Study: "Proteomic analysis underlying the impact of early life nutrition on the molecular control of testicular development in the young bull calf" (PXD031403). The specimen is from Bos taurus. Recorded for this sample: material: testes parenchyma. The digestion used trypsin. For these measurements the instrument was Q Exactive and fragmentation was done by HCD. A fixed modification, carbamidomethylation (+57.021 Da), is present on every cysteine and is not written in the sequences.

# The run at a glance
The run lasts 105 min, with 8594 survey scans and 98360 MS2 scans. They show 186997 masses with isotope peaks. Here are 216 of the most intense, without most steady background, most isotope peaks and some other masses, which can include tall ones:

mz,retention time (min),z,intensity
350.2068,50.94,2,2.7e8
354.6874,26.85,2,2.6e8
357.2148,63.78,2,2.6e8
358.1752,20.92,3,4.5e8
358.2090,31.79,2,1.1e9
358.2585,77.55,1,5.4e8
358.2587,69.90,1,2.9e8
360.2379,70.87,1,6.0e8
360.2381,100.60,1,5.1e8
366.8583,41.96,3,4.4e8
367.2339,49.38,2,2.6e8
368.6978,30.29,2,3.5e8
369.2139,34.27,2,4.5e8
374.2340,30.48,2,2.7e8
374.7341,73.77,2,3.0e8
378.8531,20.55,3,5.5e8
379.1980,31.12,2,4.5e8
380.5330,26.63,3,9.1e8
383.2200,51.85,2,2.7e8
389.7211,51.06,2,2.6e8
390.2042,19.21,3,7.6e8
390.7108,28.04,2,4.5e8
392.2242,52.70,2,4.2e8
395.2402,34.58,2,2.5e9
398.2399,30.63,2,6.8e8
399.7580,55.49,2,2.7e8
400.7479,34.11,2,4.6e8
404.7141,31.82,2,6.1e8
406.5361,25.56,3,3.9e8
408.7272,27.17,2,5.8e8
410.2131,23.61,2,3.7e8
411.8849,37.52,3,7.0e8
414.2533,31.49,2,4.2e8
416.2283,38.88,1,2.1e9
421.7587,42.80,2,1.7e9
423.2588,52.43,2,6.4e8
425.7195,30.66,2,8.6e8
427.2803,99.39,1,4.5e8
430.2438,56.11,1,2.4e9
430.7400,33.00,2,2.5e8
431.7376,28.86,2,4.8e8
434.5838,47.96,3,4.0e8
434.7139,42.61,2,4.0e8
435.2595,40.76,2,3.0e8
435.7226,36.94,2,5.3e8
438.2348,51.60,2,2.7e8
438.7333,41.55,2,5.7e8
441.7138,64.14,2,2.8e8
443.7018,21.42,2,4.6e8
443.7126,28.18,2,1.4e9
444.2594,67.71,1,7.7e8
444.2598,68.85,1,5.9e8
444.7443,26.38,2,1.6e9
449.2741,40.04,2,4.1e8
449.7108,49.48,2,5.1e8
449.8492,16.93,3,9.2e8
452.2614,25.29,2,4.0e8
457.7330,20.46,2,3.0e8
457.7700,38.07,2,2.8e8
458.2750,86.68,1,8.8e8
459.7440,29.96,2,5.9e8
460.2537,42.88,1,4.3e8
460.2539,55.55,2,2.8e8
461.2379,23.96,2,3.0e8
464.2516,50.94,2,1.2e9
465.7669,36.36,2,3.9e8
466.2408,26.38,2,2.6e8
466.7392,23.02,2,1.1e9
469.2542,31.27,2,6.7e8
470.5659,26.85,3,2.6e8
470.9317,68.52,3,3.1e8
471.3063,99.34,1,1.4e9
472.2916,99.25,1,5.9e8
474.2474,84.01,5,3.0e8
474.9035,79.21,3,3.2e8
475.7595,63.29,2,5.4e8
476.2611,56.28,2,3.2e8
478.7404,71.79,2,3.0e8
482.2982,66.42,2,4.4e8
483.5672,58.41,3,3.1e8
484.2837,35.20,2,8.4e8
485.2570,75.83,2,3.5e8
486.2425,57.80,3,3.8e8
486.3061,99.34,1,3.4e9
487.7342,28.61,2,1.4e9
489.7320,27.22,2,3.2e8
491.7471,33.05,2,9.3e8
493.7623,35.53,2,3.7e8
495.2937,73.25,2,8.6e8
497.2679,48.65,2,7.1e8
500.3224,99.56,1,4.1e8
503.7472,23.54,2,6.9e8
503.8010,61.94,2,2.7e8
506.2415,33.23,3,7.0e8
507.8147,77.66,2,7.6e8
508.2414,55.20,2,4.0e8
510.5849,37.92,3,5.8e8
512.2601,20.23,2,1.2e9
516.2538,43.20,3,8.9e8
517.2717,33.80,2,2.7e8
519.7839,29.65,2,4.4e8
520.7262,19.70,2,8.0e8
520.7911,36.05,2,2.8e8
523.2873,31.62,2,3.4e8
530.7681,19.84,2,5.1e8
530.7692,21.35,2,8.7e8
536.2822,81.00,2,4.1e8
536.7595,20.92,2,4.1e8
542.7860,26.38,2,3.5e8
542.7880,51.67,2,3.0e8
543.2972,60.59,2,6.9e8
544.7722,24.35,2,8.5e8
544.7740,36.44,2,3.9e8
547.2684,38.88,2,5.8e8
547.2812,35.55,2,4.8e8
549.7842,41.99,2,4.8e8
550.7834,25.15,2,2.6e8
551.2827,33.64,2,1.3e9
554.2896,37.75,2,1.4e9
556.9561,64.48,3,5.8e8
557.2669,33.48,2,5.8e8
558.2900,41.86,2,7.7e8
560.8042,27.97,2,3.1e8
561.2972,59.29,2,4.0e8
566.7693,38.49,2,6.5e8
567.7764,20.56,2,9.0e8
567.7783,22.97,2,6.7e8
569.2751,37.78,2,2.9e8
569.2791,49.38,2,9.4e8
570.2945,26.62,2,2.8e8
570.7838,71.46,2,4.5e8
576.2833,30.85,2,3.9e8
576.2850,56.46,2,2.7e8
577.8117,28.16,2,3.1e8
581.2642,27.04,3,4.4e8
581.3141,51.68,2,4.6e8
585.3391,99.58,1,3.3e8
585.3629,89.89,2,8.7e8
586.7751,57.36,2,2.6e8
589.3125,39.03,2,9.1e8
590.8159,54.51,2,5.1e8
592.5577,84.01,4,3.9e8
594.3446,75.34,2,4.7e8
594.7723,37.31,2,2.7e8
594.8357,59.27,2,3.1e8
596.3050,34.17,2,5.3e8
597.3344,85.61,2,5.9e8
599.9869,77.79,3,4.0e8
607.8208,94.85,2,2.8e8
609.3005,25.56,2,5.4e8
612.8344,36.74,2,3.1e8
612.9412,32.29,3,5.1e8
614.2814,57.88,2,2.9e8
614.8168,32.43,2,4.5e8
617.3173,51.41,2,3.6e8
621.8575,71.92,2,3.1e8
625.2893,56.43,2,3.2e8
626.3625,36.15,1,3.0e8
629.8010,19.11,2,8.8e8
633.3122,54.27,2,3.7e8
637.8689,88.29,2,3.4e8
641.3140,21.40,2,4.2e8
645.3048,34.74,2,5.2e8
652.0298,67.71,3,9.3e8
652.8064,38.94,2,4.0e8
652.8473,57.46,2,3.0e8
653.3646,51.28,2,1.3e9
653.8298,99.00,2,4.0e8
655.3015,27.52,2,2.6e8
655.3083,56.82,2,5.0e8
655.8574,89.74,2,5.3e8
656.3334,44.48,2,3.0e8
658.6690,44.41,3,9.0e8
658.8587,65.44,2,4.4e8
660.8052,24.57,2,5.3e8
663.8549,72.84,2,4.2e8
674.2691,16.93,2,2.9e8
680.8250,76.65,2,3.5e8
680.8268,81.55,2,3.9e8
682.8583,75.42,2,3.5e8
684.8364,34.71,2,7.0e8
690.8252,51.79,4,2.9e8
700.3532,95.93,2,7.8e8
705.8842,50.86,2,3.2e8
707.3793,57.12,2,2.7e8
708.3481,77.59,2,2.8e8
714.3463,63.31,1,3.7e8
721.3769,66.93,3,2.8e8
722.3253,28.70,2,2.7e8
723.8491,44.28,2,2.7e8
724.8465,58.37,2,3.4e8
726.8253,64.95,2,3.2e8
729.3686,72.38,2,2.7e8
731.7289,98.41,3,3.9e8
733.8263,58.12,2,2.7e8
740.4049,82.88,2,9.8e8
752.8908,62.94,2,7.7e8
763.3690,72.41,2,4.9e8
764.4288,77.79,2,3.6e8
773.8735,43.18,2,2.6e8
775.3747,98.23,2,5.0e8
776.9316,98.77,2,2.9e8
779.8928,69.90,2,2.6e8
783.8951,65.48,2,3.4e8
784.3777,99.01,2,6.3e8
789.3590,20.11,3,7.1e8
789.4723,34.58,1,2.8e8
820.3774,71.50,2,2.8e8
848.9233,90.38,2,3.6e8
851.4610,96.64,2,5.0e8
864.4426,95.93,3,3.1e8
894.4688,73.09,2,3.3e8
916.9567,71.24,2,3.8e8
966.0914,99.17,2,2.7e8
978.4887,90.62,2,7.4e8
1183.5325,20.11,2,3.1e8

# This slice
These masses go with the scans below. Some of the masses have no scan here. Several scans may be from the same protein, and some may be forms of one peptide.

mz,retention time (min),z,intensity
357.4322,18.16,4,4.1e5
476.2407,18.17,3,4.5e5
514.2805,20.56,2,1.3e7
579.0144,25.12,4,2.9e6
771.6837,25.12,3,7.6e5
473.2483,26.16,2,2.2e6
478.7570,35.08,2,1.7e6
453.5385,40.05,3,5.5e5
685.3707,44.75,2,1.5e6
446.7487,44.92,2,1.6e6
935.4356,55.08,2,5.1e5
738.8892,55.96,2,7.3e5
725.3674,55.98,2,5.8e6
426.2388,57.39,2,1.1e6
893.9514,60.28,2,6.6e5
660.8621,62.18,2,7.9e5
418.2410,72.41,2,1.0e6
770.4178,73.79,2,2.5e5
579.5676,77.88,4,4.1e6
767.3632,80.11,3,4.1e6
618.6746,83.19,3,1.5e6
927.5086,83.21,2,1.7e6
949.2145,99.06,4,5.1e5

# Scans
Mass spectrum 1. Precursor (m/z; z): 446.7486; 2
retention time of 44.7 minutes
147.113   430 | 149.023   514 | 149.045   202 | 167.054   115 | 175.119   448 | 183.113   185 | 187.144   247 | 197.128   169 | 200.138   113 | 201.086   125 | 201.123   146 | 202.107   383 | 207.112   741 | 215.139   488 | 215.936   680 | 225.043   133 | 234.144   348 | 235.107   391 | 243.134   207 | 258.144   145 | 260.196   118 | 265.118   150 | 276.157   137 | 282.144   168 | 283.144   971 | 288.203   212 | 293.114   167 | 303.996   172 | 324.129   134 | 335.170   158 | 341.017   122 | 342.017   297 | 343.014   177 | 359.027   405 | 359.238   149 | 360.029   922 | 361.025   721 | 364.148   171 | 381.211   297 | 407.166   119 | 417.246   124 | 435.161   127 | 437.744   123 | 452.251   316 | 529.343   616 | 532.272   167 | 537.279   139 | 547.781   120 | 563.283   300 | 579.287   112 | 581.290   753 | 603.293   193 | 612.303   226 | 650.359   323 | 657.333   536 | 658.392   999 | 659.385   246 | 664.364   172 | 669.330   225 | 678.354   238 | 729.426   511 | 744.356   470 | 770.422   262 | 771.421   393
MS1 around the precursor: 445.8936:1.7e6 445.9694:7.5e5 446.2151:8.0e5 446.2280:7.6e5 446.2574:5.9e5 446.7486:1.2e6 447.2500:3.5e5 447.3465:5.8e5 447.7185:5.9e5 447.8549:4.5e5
Ranking: {"YAEGLLAR": "99%"}
Source protein: Haloacid dehalogenase-like hydrolase domain-containing 5 (HDHD5, F1N6K5)
Matched peaks: y1 at 175.12, a2 at 207.11, b2 at 235.11, y3 at 359.24, b3 at 364.15, parent-H2O^2+ at 437.74, y5 at 529.34, y6 at 658.39, y7 at 729.43
Looks chimeric with: FYEAFSK (2+, m/z 446.22): y1 at 147.11, y2 at 234.14, y3 at 381.21, y4 at 452.25, y5 at 581.29, y6 at 744.36

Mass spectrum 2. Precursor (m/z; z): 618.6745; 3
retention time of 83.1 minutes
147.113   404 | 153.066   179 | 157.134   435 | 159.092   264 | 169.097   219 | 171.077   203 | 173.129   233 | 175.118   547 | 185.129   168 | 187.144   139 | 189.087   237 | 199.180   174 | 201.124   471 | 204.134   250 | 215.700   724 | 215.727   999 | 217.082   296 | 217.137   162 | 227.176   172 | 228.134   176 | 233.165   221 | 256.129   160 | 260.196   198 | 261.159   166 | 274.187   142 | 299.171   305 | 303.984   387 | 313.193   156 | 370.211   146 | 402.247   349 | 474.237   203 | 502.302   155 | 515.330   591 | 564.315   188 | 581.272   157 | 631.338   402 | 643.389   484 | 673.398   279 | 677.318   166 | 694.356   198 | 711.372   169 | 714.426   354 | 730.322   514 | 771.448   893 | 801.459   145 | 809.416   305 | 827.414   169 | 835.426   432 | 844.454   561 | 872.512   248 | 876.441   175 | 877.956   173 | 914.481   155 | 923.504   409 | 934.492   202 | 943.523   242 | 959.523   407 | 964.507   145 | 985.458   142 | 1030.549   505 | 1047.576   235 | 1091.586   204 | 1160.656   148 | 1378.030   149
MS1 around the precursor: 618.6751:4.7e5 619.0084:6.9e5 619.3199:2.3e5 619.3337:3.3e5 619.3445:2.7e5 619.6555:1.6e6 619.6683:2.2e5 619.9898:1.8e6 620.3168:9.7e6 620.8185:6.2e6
Ranking: {"ALNALNNLSVNVENQIK": "99%"}
Source protein: Armadillo repeat containing 10 (ARMC10, A0ABI0NM64)
Matched peaks: y1 at 147.11, a2 at 157.13, b2 at 185.13, y2 at 260.20, b3 at 299.17, b4 at 370.21, y4 at 502.30, y5 at 631.34, b7-NH3 at 694.36, b7 at 711.37, y7-NH3 at 827.41, y7 at 844.45, y8 at 943.52, y9 at 1030.55

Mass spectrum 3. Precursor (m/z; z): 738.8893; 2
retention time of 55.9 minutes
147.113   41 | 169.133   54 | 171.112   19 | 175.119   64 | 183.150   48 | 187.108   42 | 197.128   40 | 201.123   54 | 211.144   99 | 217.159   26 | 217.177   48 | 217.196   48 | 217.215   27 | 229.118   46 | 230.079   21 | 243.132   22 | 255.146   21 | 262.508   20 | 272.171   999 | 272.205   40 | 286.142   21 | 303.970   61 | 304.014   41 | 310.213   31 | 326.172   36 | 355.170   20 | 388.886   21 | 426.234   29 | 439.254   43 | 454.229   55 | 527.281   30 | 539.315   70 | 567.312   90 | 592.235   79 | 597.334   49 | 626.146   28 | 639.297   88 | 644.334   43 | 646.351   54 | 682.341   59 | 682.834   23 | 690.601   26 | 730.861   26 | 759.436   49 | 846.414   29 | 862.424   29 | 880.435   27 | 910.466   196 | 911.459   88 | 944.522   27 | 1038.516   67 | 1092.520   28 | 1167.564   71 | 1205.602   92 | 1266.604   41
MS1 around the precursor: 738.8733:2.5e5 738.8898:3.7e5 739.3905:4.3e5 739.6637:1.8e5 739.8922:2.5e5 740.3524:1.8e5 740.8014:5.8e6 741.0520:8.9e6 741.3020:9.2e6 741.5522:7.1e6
Ranking: {"LPVEGAPSEPLDPR": "99%"}
Source protein: GDP-D-glucose phosphorylase 1 (GDPGP1, Q5E9T1)
Matched peaks: int. PV-CO at 169.13, y1 at 175.12, a2 at 183.15, int. PV at 197.13, int. VE-CO at 201.12, b2 at 211.14, int. VE at 229.12, y2-NH3 at 255.15, y2 at 272.17, b3 at 310.21, int. PVE at 326.17, b4 at 439.25, int. PVEGA at 454.23, a6 at 539.32, b6 at 567.31, y5 at 597.33, int. PSEPLD at 639.30, b7-H2O at 646.35, y13^2+ at 682.34, b9-H2O at 862.42, b9 at 880.44, y8 at 910.47, y10 at 1038.52, y11 at 1167.56, b12 at 1205.60

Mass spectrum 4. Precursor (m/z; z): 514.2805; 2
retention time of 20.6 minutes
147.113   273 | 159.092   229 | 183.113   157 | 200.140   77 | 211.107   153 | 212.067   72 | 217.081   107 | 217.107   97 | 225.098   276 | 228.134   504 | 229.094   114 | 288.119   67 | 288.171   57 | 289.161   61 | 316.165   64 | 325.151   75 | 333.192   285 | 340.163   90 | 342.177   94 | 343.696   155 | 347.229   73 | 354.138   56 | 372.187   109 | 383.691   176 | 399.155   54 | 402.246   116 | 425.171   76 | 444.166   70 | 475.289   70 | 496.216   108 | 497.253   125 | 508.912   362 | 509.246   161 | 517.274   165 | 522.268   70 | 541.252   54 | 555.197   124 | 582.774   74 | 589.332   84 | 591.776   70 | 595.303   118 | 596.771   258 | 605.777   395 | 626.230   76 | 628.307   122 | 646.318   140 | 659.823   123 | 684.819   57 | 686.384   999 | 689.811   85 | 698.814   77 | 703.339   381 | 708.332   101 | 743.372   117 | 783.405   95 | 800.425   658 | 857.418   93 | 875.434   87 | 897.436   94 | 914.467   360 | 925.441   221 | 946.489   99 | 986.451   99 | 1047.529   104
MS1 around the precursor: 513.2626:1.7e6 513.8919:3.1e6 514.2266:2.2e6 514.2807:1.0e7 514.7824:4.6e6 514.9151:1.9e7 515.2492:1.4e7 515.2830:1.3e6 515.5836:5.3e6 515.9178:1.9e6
Ranking: {"INNPNQSIK": "99%"}
Source protein: Armadillo repeat containing 10 (ARMC10, A0ABI0NM64)
Matched peaks: y1 at 147.11, a2 at 200.14, b2-NH3 at 211.11, b2 at 228.13, b3-NH3 at 325.15, int. PNQ at 340.16, b3 at 342.18, y6^2+ at 343.70, y3 at 347.23, y4 at 475.29, y5 at 589.33, y6 at 686.38, y7-NH3 at 783.41, y7 at 800.43, y8-NH3 at 897.44, y8 at 914.47
Looks chimeric with: HSEAATAQREEWK (3+, m/z 514.91): b2 at 225.10, y2 at 333.19, b3 at 354.14, b5 at 496.22, y6 at 875.43, y8 at 1047.53

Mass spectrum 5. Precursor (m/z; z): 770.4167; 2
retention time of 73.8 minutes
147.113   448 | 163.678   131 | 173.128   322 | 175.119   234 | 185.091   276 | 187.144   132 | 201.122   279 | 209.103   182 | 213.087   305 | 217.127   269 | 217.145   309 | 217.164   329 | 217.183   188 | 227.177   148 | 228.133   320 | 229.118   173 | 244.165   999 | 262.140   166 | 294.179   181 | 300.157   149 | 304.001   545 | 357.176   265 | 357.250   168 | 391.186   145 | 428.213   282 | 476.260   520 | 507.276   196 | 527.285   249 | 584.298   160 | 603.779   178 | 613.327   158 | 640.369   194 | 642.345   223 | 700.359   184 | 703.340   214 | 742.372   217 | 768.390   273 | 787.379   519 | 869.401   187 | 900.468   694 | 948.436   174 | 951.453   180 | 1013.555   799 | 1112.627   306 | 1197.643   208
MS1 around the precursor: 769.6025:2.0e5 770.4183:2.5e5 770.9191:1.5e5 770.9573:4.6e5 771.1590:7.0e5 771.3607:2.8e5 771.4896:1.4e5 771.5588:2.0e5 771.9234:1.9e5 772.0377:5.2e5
Ranking: {"AGVEAVLLSSHPGFR": "99%"}
Source protein: GDP-D-glucose phosphorylase 1 (GDPGP1, Q5E9T1)
Matched peaks: y1 at 175.12, b3 at 228.13, int. VEA at 300.16, b4 at 357.18, b5 at 428.21, y4 at 476.26, y9^2+ at 507.28, b6 at 527.29, y5 at 613.33, b7 at 640.37, y6 at 700.36, y7 at 787.38, y8 at 900.47, y9 at 1013.56, y10 at 1112.63

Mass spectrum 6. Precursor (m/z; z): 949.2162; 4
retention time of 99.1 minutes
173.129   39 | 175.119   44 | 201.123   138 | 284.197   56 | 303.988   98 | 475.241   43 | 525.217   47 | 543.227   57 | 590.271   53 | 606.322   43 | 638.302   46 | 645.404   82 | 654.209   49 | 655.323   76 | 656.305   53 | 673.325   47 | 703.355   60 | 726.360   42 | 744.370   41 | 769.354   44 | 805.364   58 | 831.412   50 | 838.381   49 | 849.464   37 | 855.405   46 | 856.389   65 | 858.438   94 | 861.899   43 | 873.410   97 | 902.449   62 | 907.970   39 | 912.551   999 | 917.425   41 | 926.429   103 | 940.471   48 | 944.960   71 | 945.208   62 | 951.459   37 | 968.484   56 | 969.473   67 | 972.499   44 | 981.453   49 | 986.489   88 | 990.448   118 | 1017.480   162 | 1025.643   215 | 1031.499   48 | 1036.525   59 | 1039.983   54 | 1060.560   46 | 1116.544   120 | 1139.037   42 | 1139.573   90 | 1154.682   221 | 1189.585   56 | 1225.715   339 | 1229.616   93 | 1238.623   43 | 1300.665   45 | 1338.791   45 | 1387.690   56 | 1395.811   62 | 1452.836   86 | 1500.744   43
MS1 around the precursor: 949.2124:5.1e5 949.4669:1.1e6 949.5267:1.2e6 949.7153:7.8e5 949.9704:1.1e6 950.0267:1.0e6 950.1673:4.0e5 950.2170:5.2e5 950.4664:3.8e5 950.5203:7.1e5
Ranking: {"EVAETSM(ox)HHLLETDIEQVSQLSALVDAQLDYHR": "99%"}
Source protein: Endophilin-A2 (SH3GL1, Q2KJA1)
Matched peaks: y1 at 175.12, a2 at 201.12, int. ALV at 284.20, y3 at 475.24, y4 at 590.27, y10-H2O^2+ at 606.32, y5 at 703.36, b14^2+ at 805.36, y6 at 831.41, y15^2+ at 858.44, b15^2+ at 861.90, y7 at 902.45, y16^2+ at 907.97, b16-H2O^2+ at 917.43, b16^2+ at 926.43, parent-NH3^4+ at 944.96, parent-NH3^4+ M+1 at 945.21, b17-H2O^2+ at 981.45, b17^2+ at 990.45, y8 at 1017.48, y18^2+ at 1036.53, b18^2+ at 1039.98, y9 at 1116.54, b20-NH3^2+ at 1139.04, y10 at 1229.62, y11 at 1300.67, y12 at 1387.69

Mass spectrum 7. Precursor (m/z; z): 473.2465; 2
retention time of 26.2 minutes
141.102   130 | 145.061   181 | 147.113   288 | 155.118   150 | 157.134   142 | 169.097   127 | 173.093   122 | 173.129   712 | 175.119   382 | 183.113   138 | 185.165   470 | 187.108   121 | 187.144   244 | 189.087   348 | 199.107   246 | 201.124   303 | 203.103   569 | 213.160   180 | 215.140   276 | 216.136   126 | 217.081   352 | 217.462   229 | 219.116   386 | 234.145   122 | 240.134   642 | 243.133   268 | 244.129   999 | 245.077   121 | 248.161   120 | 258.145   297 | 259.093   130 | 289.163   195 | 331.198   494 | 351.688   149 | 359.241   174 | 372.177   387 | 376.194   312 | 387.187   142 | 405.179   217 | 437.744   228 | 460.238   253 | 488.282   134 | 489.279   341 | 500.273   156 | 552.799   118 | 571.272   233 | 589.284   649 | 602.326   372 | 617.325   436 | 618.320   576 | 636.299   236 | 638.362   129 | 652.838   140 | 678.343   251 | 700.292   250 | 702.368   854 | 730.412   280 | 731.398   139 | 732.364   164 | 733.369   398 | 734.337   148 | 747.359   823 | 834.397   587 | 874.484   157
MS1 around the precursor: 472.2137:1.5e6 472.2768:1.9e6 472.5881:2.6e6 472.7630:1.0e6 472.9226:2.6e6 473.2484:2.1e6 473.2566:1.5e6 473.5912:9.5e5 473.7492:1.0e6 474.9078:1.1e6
Ranking: {"SGVLEEKPS": "99%"}
Source protein: Nuclease EXOG, mitochondrial (EXOG, E1BAZ9)
Matched peaks: b2 at 145.06, y2 at 203.10, a3 at 216.14, b3 at 244.13, y3 at 331.20, y6^2+ at 351.69, int. LEE at 372.18, int. EEK at 387.19, y4 at 460.24, int. LEEK at 500.27, y5-H2O at 571.27, y5 at 589.28, y6 at 702.37

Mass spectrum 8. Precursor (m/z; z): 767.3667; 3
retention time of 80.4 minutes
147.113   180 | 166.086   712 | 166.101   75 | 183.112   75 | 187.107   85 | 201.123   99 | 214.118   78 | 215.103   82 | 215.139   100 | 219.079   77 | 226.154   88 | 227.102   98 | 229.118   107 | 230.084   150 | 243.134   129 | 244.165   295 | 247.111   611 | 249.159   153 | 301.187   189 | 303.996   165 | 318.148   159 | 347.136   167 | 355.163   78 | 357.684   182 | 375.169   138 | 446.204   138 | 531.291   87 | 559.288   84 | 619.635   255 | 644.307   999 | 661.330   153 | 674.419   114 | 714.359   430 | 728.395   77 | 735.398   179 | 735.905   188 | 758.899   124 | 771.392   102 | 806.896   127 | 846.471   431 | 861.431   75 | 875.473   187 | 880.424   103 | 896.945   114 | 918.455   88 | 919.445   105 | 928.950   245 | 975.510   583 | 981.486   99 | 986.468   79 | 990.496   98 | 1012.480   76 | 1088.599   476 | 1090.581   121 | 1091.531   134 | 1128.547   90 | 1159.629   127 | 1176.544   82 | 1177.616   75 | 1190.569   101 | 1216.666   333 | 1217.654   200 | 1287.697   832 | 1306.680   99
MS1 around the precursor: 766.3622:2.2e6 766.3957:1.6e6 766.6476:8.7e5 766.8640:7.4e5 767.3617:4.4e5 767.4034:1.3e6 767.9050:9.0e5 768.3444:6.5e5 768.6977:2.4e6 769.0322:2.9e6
Ranking: {"ELLDLGEPEQSNGGFPCAAAPK": "90%"}
Source protein: Endophilin-A2 (SH3GL1, Q2KJA1)
Matched peaks: y1 at 147.11, a2 at 215.14, y2-H2O at 226.15, b2 at 243.13, y2 at 244.17, y7^2+ at 357.68, y7 at 714.36, y8 at 861.43, y9 at 918.46, y12 at 1176.54

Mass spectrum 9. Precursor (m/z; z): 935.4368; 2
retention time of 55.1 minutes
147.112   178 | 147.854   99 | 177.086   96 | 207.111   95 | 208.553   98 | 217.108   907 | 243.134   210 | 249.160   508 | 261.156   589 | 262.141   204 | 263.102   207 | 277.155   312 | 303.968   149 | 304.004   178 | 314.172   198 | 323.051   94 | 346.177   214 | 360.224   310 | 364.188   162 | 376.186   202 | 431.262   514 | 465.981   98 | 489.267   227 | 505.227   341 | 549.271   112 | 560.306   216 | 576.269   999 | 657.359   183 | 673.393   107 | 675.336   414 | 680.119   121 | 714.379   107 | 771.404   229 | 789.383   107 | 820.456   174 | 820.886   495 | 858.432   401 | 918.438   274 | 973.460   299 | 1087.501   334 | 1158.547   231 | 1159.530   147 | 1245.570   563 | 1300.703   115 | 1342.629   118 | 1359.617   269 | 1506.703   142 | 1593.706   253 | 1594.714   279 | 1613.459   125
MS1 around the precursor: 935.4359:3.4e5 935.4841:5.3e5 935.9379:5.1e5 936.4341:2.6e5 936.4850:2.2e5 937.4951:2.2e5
Ranking: {"IYSFNSANDSGGPANLDK": "99%"}
Source protein: ATP-dependent RNA helicase DHX29 (DHX29, E1B9N7)
Matched peaks: y1 at 147.11, a2 at 249.16, y2 at 262.14, b2 at 277.16, b3-H2O at 346.18, b3 at 364.19, y4 at 489.27, y5 at 560.31, y6 at 657.36, y7 at 714.38, y8 at 771.40, y9 at 858.43, y10 at 973.46, y11 at 1087.50, y12 at 1158.55, y13 at 1245.57, y14 at 1359.62, y15 at 1506.70, y16 at 1593.71, y16 M+1 at 1594.71

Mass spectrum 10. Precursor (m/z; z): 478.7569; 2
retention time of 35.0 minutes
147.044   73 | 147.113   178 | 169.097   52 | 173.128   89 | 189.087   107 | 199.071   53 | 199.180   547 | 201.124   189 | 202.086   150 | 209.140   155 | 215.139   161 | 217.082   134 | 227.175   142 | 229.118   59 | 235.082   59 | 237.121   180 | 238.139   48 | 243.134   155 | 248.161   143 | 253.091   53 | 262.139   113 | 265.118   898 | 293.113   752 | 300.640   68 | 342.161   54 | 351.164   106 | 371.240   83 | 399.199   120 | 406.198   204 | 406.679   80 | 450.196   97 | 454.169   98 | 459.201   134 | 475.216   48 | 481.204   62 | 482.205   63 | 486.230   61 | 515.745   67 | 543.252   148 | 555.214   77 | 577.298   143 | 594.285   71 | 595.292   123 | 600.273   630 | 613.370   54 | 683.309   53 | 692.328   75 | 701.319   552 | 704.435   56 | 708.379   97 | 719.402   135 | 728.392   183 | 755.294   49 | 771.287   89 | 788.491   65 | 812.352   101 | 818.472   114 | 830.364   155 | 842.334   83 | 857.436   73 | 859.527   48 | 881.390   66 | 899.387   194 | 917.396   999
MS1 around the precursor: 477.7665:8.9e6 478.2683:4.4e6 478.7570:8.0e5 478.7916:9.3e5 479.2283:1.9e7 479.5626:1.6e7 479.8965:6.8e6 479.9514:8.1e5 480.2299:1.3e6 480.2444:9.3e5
Ranking: {"VEDLEPVR": "90%"}
Source protein: ATP-dependent RNA helicase DHX29 (DHX29, E1B9N7)
Matched peaks: a2 at 201.12, b2 at 229.12, y3 at 371.24, y5 at 613.37, y6 at 728.39, y7 at 857.44

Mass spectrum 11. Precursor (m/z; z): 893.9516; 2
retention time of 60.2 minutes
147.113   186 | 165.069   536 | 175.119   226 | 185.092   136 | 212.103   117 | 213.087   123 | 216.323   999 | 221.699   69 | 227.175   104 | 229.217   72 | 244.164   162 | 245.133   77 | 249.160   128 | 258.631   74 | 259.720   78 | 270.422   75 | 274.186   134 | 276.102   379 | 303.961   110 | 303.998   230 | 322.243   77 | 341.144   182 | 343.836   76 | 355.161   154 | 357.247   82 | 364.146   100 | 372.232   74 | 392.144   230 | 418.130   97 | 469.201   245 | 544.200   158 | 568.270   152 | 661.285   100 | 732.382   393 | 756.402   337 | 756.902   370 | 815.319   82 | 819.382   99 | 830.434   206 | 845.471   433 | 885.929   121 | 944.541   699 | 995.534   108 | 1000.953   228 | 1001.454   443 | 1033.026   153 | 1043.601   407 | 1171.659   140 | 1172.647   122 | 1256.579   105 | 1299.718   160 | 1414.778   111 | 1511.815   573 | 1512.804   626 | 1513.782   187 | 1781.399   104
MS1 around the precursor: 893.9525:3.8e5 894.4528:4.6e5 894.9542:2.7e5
Ranking: {"M(ox)QPDQQVVINCAIVR": "99%"}
Source protein: Vasodilator-stimulated phosphoprotein (VASP, Q2TA49)
Matched peaks: y1 at 175.12, b2-CH4SO at 212.10, y2 at 274.19, b2 at 276.10, int. QPD at 341.14, int. QPDQ at 469.20, int. PDQQV at 568.27, y6 at 732.38, y13^2+ at 756.40, y13^2+ M+1 at 756.90, y7 at 845.47, y8 at 944.54, y9 at 1043.60, y10 at 1171.66, y11 at 1299.72, y13 at 1511.82

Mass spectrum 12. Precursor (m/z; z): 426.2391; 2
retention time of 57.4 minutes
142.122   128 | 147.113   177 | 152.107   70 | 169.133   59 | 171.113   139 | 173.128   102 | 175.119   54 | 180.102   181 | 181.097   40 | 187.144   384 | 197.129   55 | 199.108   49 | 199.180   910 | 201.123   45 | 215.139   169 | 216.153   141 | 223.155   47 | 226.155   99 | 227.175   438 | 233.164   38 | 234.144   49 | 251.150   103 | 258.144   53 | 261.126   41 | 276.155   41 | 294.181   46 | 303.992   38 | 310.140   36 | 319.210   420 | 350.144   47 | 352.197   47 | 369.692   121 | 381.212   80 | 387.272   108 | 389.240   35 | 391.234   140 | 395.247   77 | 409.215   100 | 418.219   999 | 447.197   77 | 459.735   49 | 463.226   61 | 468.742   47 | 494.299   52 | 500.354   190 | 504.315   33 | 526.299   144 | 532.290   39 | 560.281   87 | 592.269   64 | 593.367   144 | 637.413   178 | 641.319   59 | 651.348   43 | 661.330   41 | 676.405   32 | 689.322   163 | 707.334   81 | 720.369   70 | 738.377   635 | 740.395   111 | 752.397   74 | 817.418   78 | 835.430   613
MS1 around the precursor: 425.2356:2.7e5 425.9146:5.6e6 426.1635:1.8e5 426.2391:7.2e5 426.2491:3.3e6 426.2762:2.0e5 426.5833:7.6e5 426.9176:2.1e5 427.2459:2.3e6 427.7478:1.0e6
Ranking: {"VTM(ox)IPKF": "90%"}
Source protein: Armadillo repeat containing 10 (ARMC10, A0ABI0NM64)
Matched peaks: a2 at 173.13, b2 at 201.12, y2 at 294.18, y3 at 391.23, y4 at 504.32, y5 at 651.35, y6 at 752.40
Looks chimeric with: ILLTPPDHLEK (3+, m/z 425.91): y1 at 147.11, b2 at 227.18, y2 at 276.16, y3 at 389.24, y4 at 526.30, y5 at 641.32, y6 at 738.38, y7 at 835.43

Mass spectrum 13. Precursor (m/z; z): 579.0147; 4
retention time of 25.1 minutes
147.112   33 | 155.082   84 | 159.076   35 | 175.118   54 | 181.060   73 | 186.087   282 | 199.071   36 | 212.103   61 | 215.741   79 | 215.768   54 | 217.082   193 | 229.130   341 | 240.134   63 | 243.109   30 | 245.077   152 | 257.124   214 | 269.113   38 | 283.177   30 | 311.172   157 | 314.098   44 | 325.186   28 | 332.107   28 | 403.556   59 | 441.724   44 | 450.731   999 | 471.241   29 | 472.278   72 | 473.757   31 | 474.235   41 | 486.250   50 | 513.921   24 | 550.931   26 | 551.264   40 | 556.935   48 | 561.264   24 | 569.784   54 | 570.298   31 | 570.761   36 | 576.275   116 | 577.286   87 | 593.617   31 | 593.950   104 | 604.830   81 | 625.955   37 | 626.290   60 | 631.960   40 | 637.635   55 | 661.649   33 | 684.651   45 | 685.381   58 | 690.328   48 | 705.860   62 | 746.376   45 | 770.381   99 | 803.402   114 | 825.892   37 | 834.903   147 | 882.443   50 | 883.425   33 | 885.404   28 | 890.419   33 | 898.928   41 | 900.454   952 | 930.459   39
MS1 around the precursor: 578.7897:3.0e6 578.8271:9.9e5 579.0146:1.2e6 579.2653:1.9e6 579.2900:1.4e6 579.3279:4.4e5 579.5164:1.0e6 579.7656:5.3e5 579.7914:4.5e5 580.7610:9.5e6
Ranking: {"DESANQEESDARVPAHSESVR": "99%"}
Source protein: Vasodilator-stimulated phosphoprotein (VASP, Q2TA49)
Matched peaks: y1 at 175.12, a2 at 217.08, b2 at 245.08, b3-H2O at 314.10, b3 at 332.11, y11^3+ at 403.56, y8^2+ at 441.72, y14^3+ at 513.92, y15^3+ at 556.94, y5 at 577.29, y11^2+ at 604.83, y17^3+ at 637.64, y19^3+ at 690.33, y13^2+ at 705.86, y14^2+ at 770.38, y15-H2O^2+ at 825.89, y15^2+ at 834.90, y8 at 882.44, y16-NH3^2+ at 890.42, y16^2+ at 898.93

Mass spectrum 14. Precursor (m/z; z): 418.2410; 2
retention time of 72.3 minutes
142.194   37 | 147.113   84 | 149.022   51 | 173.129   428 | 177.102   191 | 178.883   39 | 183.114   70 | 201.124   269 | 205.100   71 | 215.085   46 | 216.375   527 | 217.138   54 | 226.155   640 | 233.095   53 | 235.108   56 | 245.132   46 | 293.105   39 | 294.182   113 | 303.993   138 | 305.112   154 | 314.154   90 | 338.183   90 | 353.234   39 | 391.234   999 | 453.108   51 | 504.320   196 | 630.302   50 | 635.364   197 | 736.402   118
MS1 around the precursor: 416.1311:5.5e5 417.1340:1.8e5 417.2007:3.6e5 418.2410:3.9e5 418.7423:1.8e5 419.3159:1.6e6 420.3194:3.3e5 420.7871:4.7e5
Compared with scan 12, this peptide measures about 16.00 Da lighter. Recurring here: scan 12's b2, y2, y3 and y4. Shifted by that mass: that scan's y5 to 635.36, y6 to 736.40.
Ranking: {"VTMIPKF": "99%"}
Source protein: Armadillo repeat containing 10 (ARMC10, A0ABI0NM64)
Matched peaks: a2 at 173.13, b2-H2O at 183.11, b2 at 201.12, int. TM-CO at 205.10, int. TM-H2O at 215.09, int. MI-CO at 217.14, int. PK at 226.16, int. TM at 233.10, int. MI at 245.13, y2 at 294.18, b3-H2O at 314.15, y3 at 391.23, y4 at 504.32, y5 at 635.36, y6 at 736.40

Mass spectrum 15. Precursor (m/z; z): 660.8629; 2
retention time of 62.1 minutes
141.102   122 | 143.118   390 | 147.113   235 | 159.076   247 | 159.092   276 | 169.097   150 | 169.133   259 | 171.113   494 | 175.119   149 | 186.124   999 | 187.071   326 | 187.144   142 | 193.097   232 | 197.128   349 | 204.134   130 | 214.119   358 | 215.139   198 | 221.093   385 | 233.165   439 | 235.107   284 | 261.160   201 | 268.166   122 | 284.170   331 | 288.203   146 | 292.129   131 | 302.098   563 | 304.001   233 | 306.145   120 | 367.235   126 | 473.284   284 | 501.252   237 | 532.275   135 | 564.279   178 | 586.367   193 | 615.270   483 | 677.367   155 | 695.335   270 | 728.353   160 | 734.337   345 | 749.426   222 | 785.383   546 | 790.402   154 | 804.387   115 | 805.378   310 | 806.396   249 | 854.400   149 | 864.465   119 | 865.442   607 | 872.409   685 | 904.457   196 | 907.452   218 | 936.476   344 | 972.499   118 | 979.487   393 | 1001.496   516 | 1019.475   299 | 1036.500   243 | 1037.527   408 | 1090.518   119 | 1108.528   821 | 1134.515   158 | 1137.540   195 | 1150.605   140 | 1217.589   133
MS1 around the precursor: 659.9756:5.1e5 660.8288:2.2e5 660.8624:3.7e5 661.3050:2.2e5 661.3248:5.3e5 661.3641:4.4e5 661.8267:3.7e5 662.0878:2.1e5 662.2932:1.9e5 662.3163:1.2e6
Ranking: {"AVLTAGLYDNVGK": "99%"}
Source protein: ATP-dependent RNA helicase DHX29 (DHX29, E1B9N7)
Matched peaks: a2 at 143.12, y1 at 147.11, b2 at 171.11, y2-H2O at 186.12, y2 at 204.13, b4-H2O at 367.24, y5 at 532.28, y6 at 695.34, y7-H2O at 790.40, y8 at 865.44, y9 at 936.48, b10-NH3 at 1001.50, y10 at 1037.53, y11 at 1150.61
Looks chimeric with: NVEDDYIANLR (2+, m/z 661.32): y1 at 175.12, b2 at 214.12, y2 at 288.20, y4 at 473.28, y5 at 586.37, y6 at 749.43, y8 at 979.49, y9 at 1108.53

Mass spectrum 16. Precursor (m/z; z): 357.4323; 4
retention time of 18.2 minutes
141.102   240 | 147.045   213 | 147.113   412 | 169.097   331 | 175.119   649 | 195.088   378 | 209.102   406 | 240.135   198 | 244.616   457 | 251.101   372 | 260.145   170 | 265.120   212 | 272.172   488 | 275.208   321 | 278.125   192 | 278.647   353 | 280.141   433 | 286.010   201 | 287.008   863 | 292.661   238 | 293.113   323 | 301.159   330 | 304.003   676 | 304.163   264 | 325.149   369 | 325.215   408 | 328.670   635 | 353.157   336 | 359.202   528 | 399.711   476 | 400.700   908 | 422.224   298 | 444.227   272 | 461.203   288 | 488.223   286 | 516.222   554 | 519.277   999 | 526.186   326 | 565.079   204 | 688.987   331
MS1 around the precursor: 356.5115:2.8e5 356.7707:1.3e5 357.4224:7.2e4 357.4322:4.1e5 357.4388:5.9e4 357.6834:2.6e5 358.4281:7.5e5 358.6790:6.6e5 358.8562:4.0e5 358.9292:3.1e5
Ranking: {"SAHGYIAAHPSSTK": "99%"}
Source protein: Serine/threonine-protein kinase PAK 3 (PAK3, A0A3Q1LSY0)
Matched peaks: y1 at 147.11, y5^2+ at 260.15, b3-H2O at 278.13, int. AAH at 280.14, y6^2+ at 328.67, b4 at 353.16, y8^2+ at 399.71, y4 at 422.22, a5 at 488.22, b5 at 516.22, y5 at 519.28

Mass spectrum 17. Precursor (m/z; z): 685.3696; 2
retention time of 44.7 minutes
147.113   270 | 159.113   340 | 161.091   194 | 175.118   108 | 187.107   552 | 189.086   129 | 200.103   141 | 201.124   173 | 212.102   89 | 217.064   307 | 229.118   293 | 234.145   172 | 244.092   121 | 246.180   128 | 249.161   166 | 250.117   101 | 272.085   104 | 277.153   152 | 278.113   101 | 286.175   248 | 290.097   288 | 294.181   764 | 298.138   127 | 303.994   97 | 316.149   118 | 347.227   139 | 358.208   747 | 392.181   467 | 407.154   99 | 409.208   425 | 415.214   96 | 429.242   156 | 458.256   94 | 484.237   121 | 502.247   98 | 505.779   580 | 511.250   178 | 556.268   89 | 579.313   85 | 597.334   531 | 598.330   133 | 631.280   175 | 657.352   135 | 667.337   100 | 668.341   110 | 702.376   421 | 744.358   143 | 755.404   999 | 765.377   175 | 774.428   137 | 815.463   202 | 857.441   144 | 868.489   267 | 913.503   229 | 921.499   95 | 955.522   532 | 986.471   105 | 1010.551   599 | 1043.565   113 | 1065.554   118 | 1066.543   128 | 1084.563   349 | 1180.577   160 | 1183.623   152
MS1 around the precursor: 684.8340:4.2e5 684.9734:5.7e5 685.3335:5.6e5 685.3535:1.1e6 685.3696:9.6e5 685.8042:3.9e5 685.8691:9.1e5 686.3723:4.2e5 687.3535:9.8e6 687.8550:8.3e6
Ranking: {"SVVESIASPAAPNK": "99%"}
Source protein: Serine/threonine-protein kinase PAK 3 (PAK3, A0A3Q1LSY0)
Matched peaks: y1 at 147.11, a2 at 159.11, b2 at 187.11, b3 at 286.18, int. VES-H2O at 298.14, int. VES at 316.15, y3 at 358.21, b4 at 415.21, y4 at 429.24, b5-H2O at 484.24, b5 at 502.25, y6 at 597.33, y7-NH3 at 667.34, y8 at 755.40, y9 at 868.49, y10 at 955.52, y11-H2O at 1066.54, y11 at 1084.56, y12 at 1183.62

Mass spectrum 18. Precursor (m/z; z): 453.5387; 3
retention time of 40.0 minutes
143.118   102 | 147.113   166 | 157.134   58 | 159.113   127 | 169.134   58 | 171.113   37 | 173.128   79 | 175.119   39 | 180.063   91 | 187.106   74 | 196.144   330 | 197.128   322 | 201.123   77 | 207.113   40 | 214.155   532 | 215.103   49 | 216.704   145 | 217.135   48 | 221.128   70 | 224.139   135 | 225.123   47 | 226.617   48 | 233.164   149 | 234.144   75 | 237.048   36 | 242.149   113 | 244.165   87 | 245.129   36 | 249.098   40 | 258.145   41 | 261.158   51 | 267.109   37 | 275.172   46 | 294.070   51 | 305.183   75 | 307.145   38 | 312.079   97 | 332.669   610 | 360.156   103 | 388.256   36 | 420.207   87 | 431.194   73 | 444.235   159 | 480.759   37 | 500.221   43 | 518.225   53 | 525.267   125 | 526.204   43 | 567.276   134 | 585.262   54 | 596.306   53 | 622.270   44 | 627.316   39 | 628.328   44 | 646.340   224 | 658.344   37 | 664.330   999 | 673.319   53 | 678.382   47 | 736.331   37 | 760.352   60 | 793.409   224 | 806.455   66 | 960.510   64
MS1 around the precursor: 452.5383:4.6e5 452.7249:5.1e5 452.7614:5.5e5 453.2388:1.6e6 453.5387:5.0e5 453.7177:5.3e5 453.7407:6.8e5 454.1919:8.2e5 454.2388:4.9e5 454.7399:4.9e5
Ranking: not identified

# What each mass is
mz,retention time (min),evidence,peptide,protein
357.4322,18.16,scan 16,SAHGYIAAHPSSTK,PAK3
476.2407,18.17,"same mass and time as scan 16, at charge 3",SAHGYIAAHPSSTK,PAK3
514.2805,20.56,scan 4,INNPNQSIK,ARMC10
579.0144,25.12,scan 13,DESANQEESDARVPAHSESVR,VASP
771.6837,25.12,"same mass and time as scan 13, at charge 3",DESANQEESDARVPAHSESVR,VASP
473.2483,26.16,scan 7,SGVLEEKPS,EXOG
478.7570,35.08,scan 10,VEDLEPVR,DHX29
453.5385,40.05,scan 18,unlabelled,-
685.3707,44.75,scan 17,SVVESIASPAAPNK,PAK3
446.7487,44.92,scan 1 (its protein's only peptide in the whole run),YAEGLLAR,HDHD5 (rests on one peptide)
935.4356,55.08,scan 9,IYSFNSANDSGGPANLDK,DHX29
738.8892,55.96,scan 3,LPVEGAPSEPLDPR,GDPGP1
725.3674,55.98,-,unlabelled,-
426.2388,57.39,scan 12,VTM(ox)IPKF,ARMC10
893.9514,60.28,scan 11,M(ox)QPDQQVVINCAIVR,VASP
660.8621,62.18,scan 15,AVLTAGLYDNVGK,DHX29
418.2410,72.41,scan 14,VTMIPKF,ARMC10
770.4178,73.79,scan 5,AGVEAVLLSSHPGFR,GDPGP1
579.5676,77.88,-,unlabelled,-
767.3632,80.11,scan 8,ELLDLGEPEQSNGGFPCAAAPK,SH3GL1
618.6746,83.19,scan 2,ALNALNNLSVNVENQIK,ARMC10
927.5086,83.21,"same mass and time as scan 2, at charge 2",ALNALNNLSVNVENQIK,ARMC10
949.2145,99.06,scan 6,EVAETSM(ox)HHLLETDIEQVSQLSALVDAQLDYHR,SH3GL1

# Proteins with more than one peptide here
- Scans 2, 4, 12 and 14: 3 peptides of Armadillo repeat containing 10 (ARMC10, A0ABI0NM64). These scans cover residues 112-120, 123-139 and 301-307 of its 307 residues.
- Scans 3 and 5: 2 peptides of GDP-D-glucose phosphorylase 1 (GDPGP1, Q5E9T1). These scans cover residues 188-202 and 228-241 of its 385 residues.
- Scans 6 and 8: 2 peptides of Endophilin-A2 (SH3GL1, Q2KJA1). These scans cover residues 195-227 and 261-282 of its 368 residues.
- Scans 9, 10 and 15: 3 peptides of ATP-dependent RNA helicase DHX29 (DHX29, E1B9N7). These scans cover residues 64-81, 539-546 and 1214-1226 of its 1366 residues.
- Scans 11 and 13: 2 peptides of Vasodilator-stimulated phosphoprotein (VASP, Q2TA49). These scans cover residues 54-68 and 290-310 of its 383 residues.
- Scans 16 and 17: 2 peptides of Serine/threonine-protein kinase PAK 3 (PAK3, A0A3Q1LSY0). These scans cover residues 182-195 and 241-254 of its 580 residues.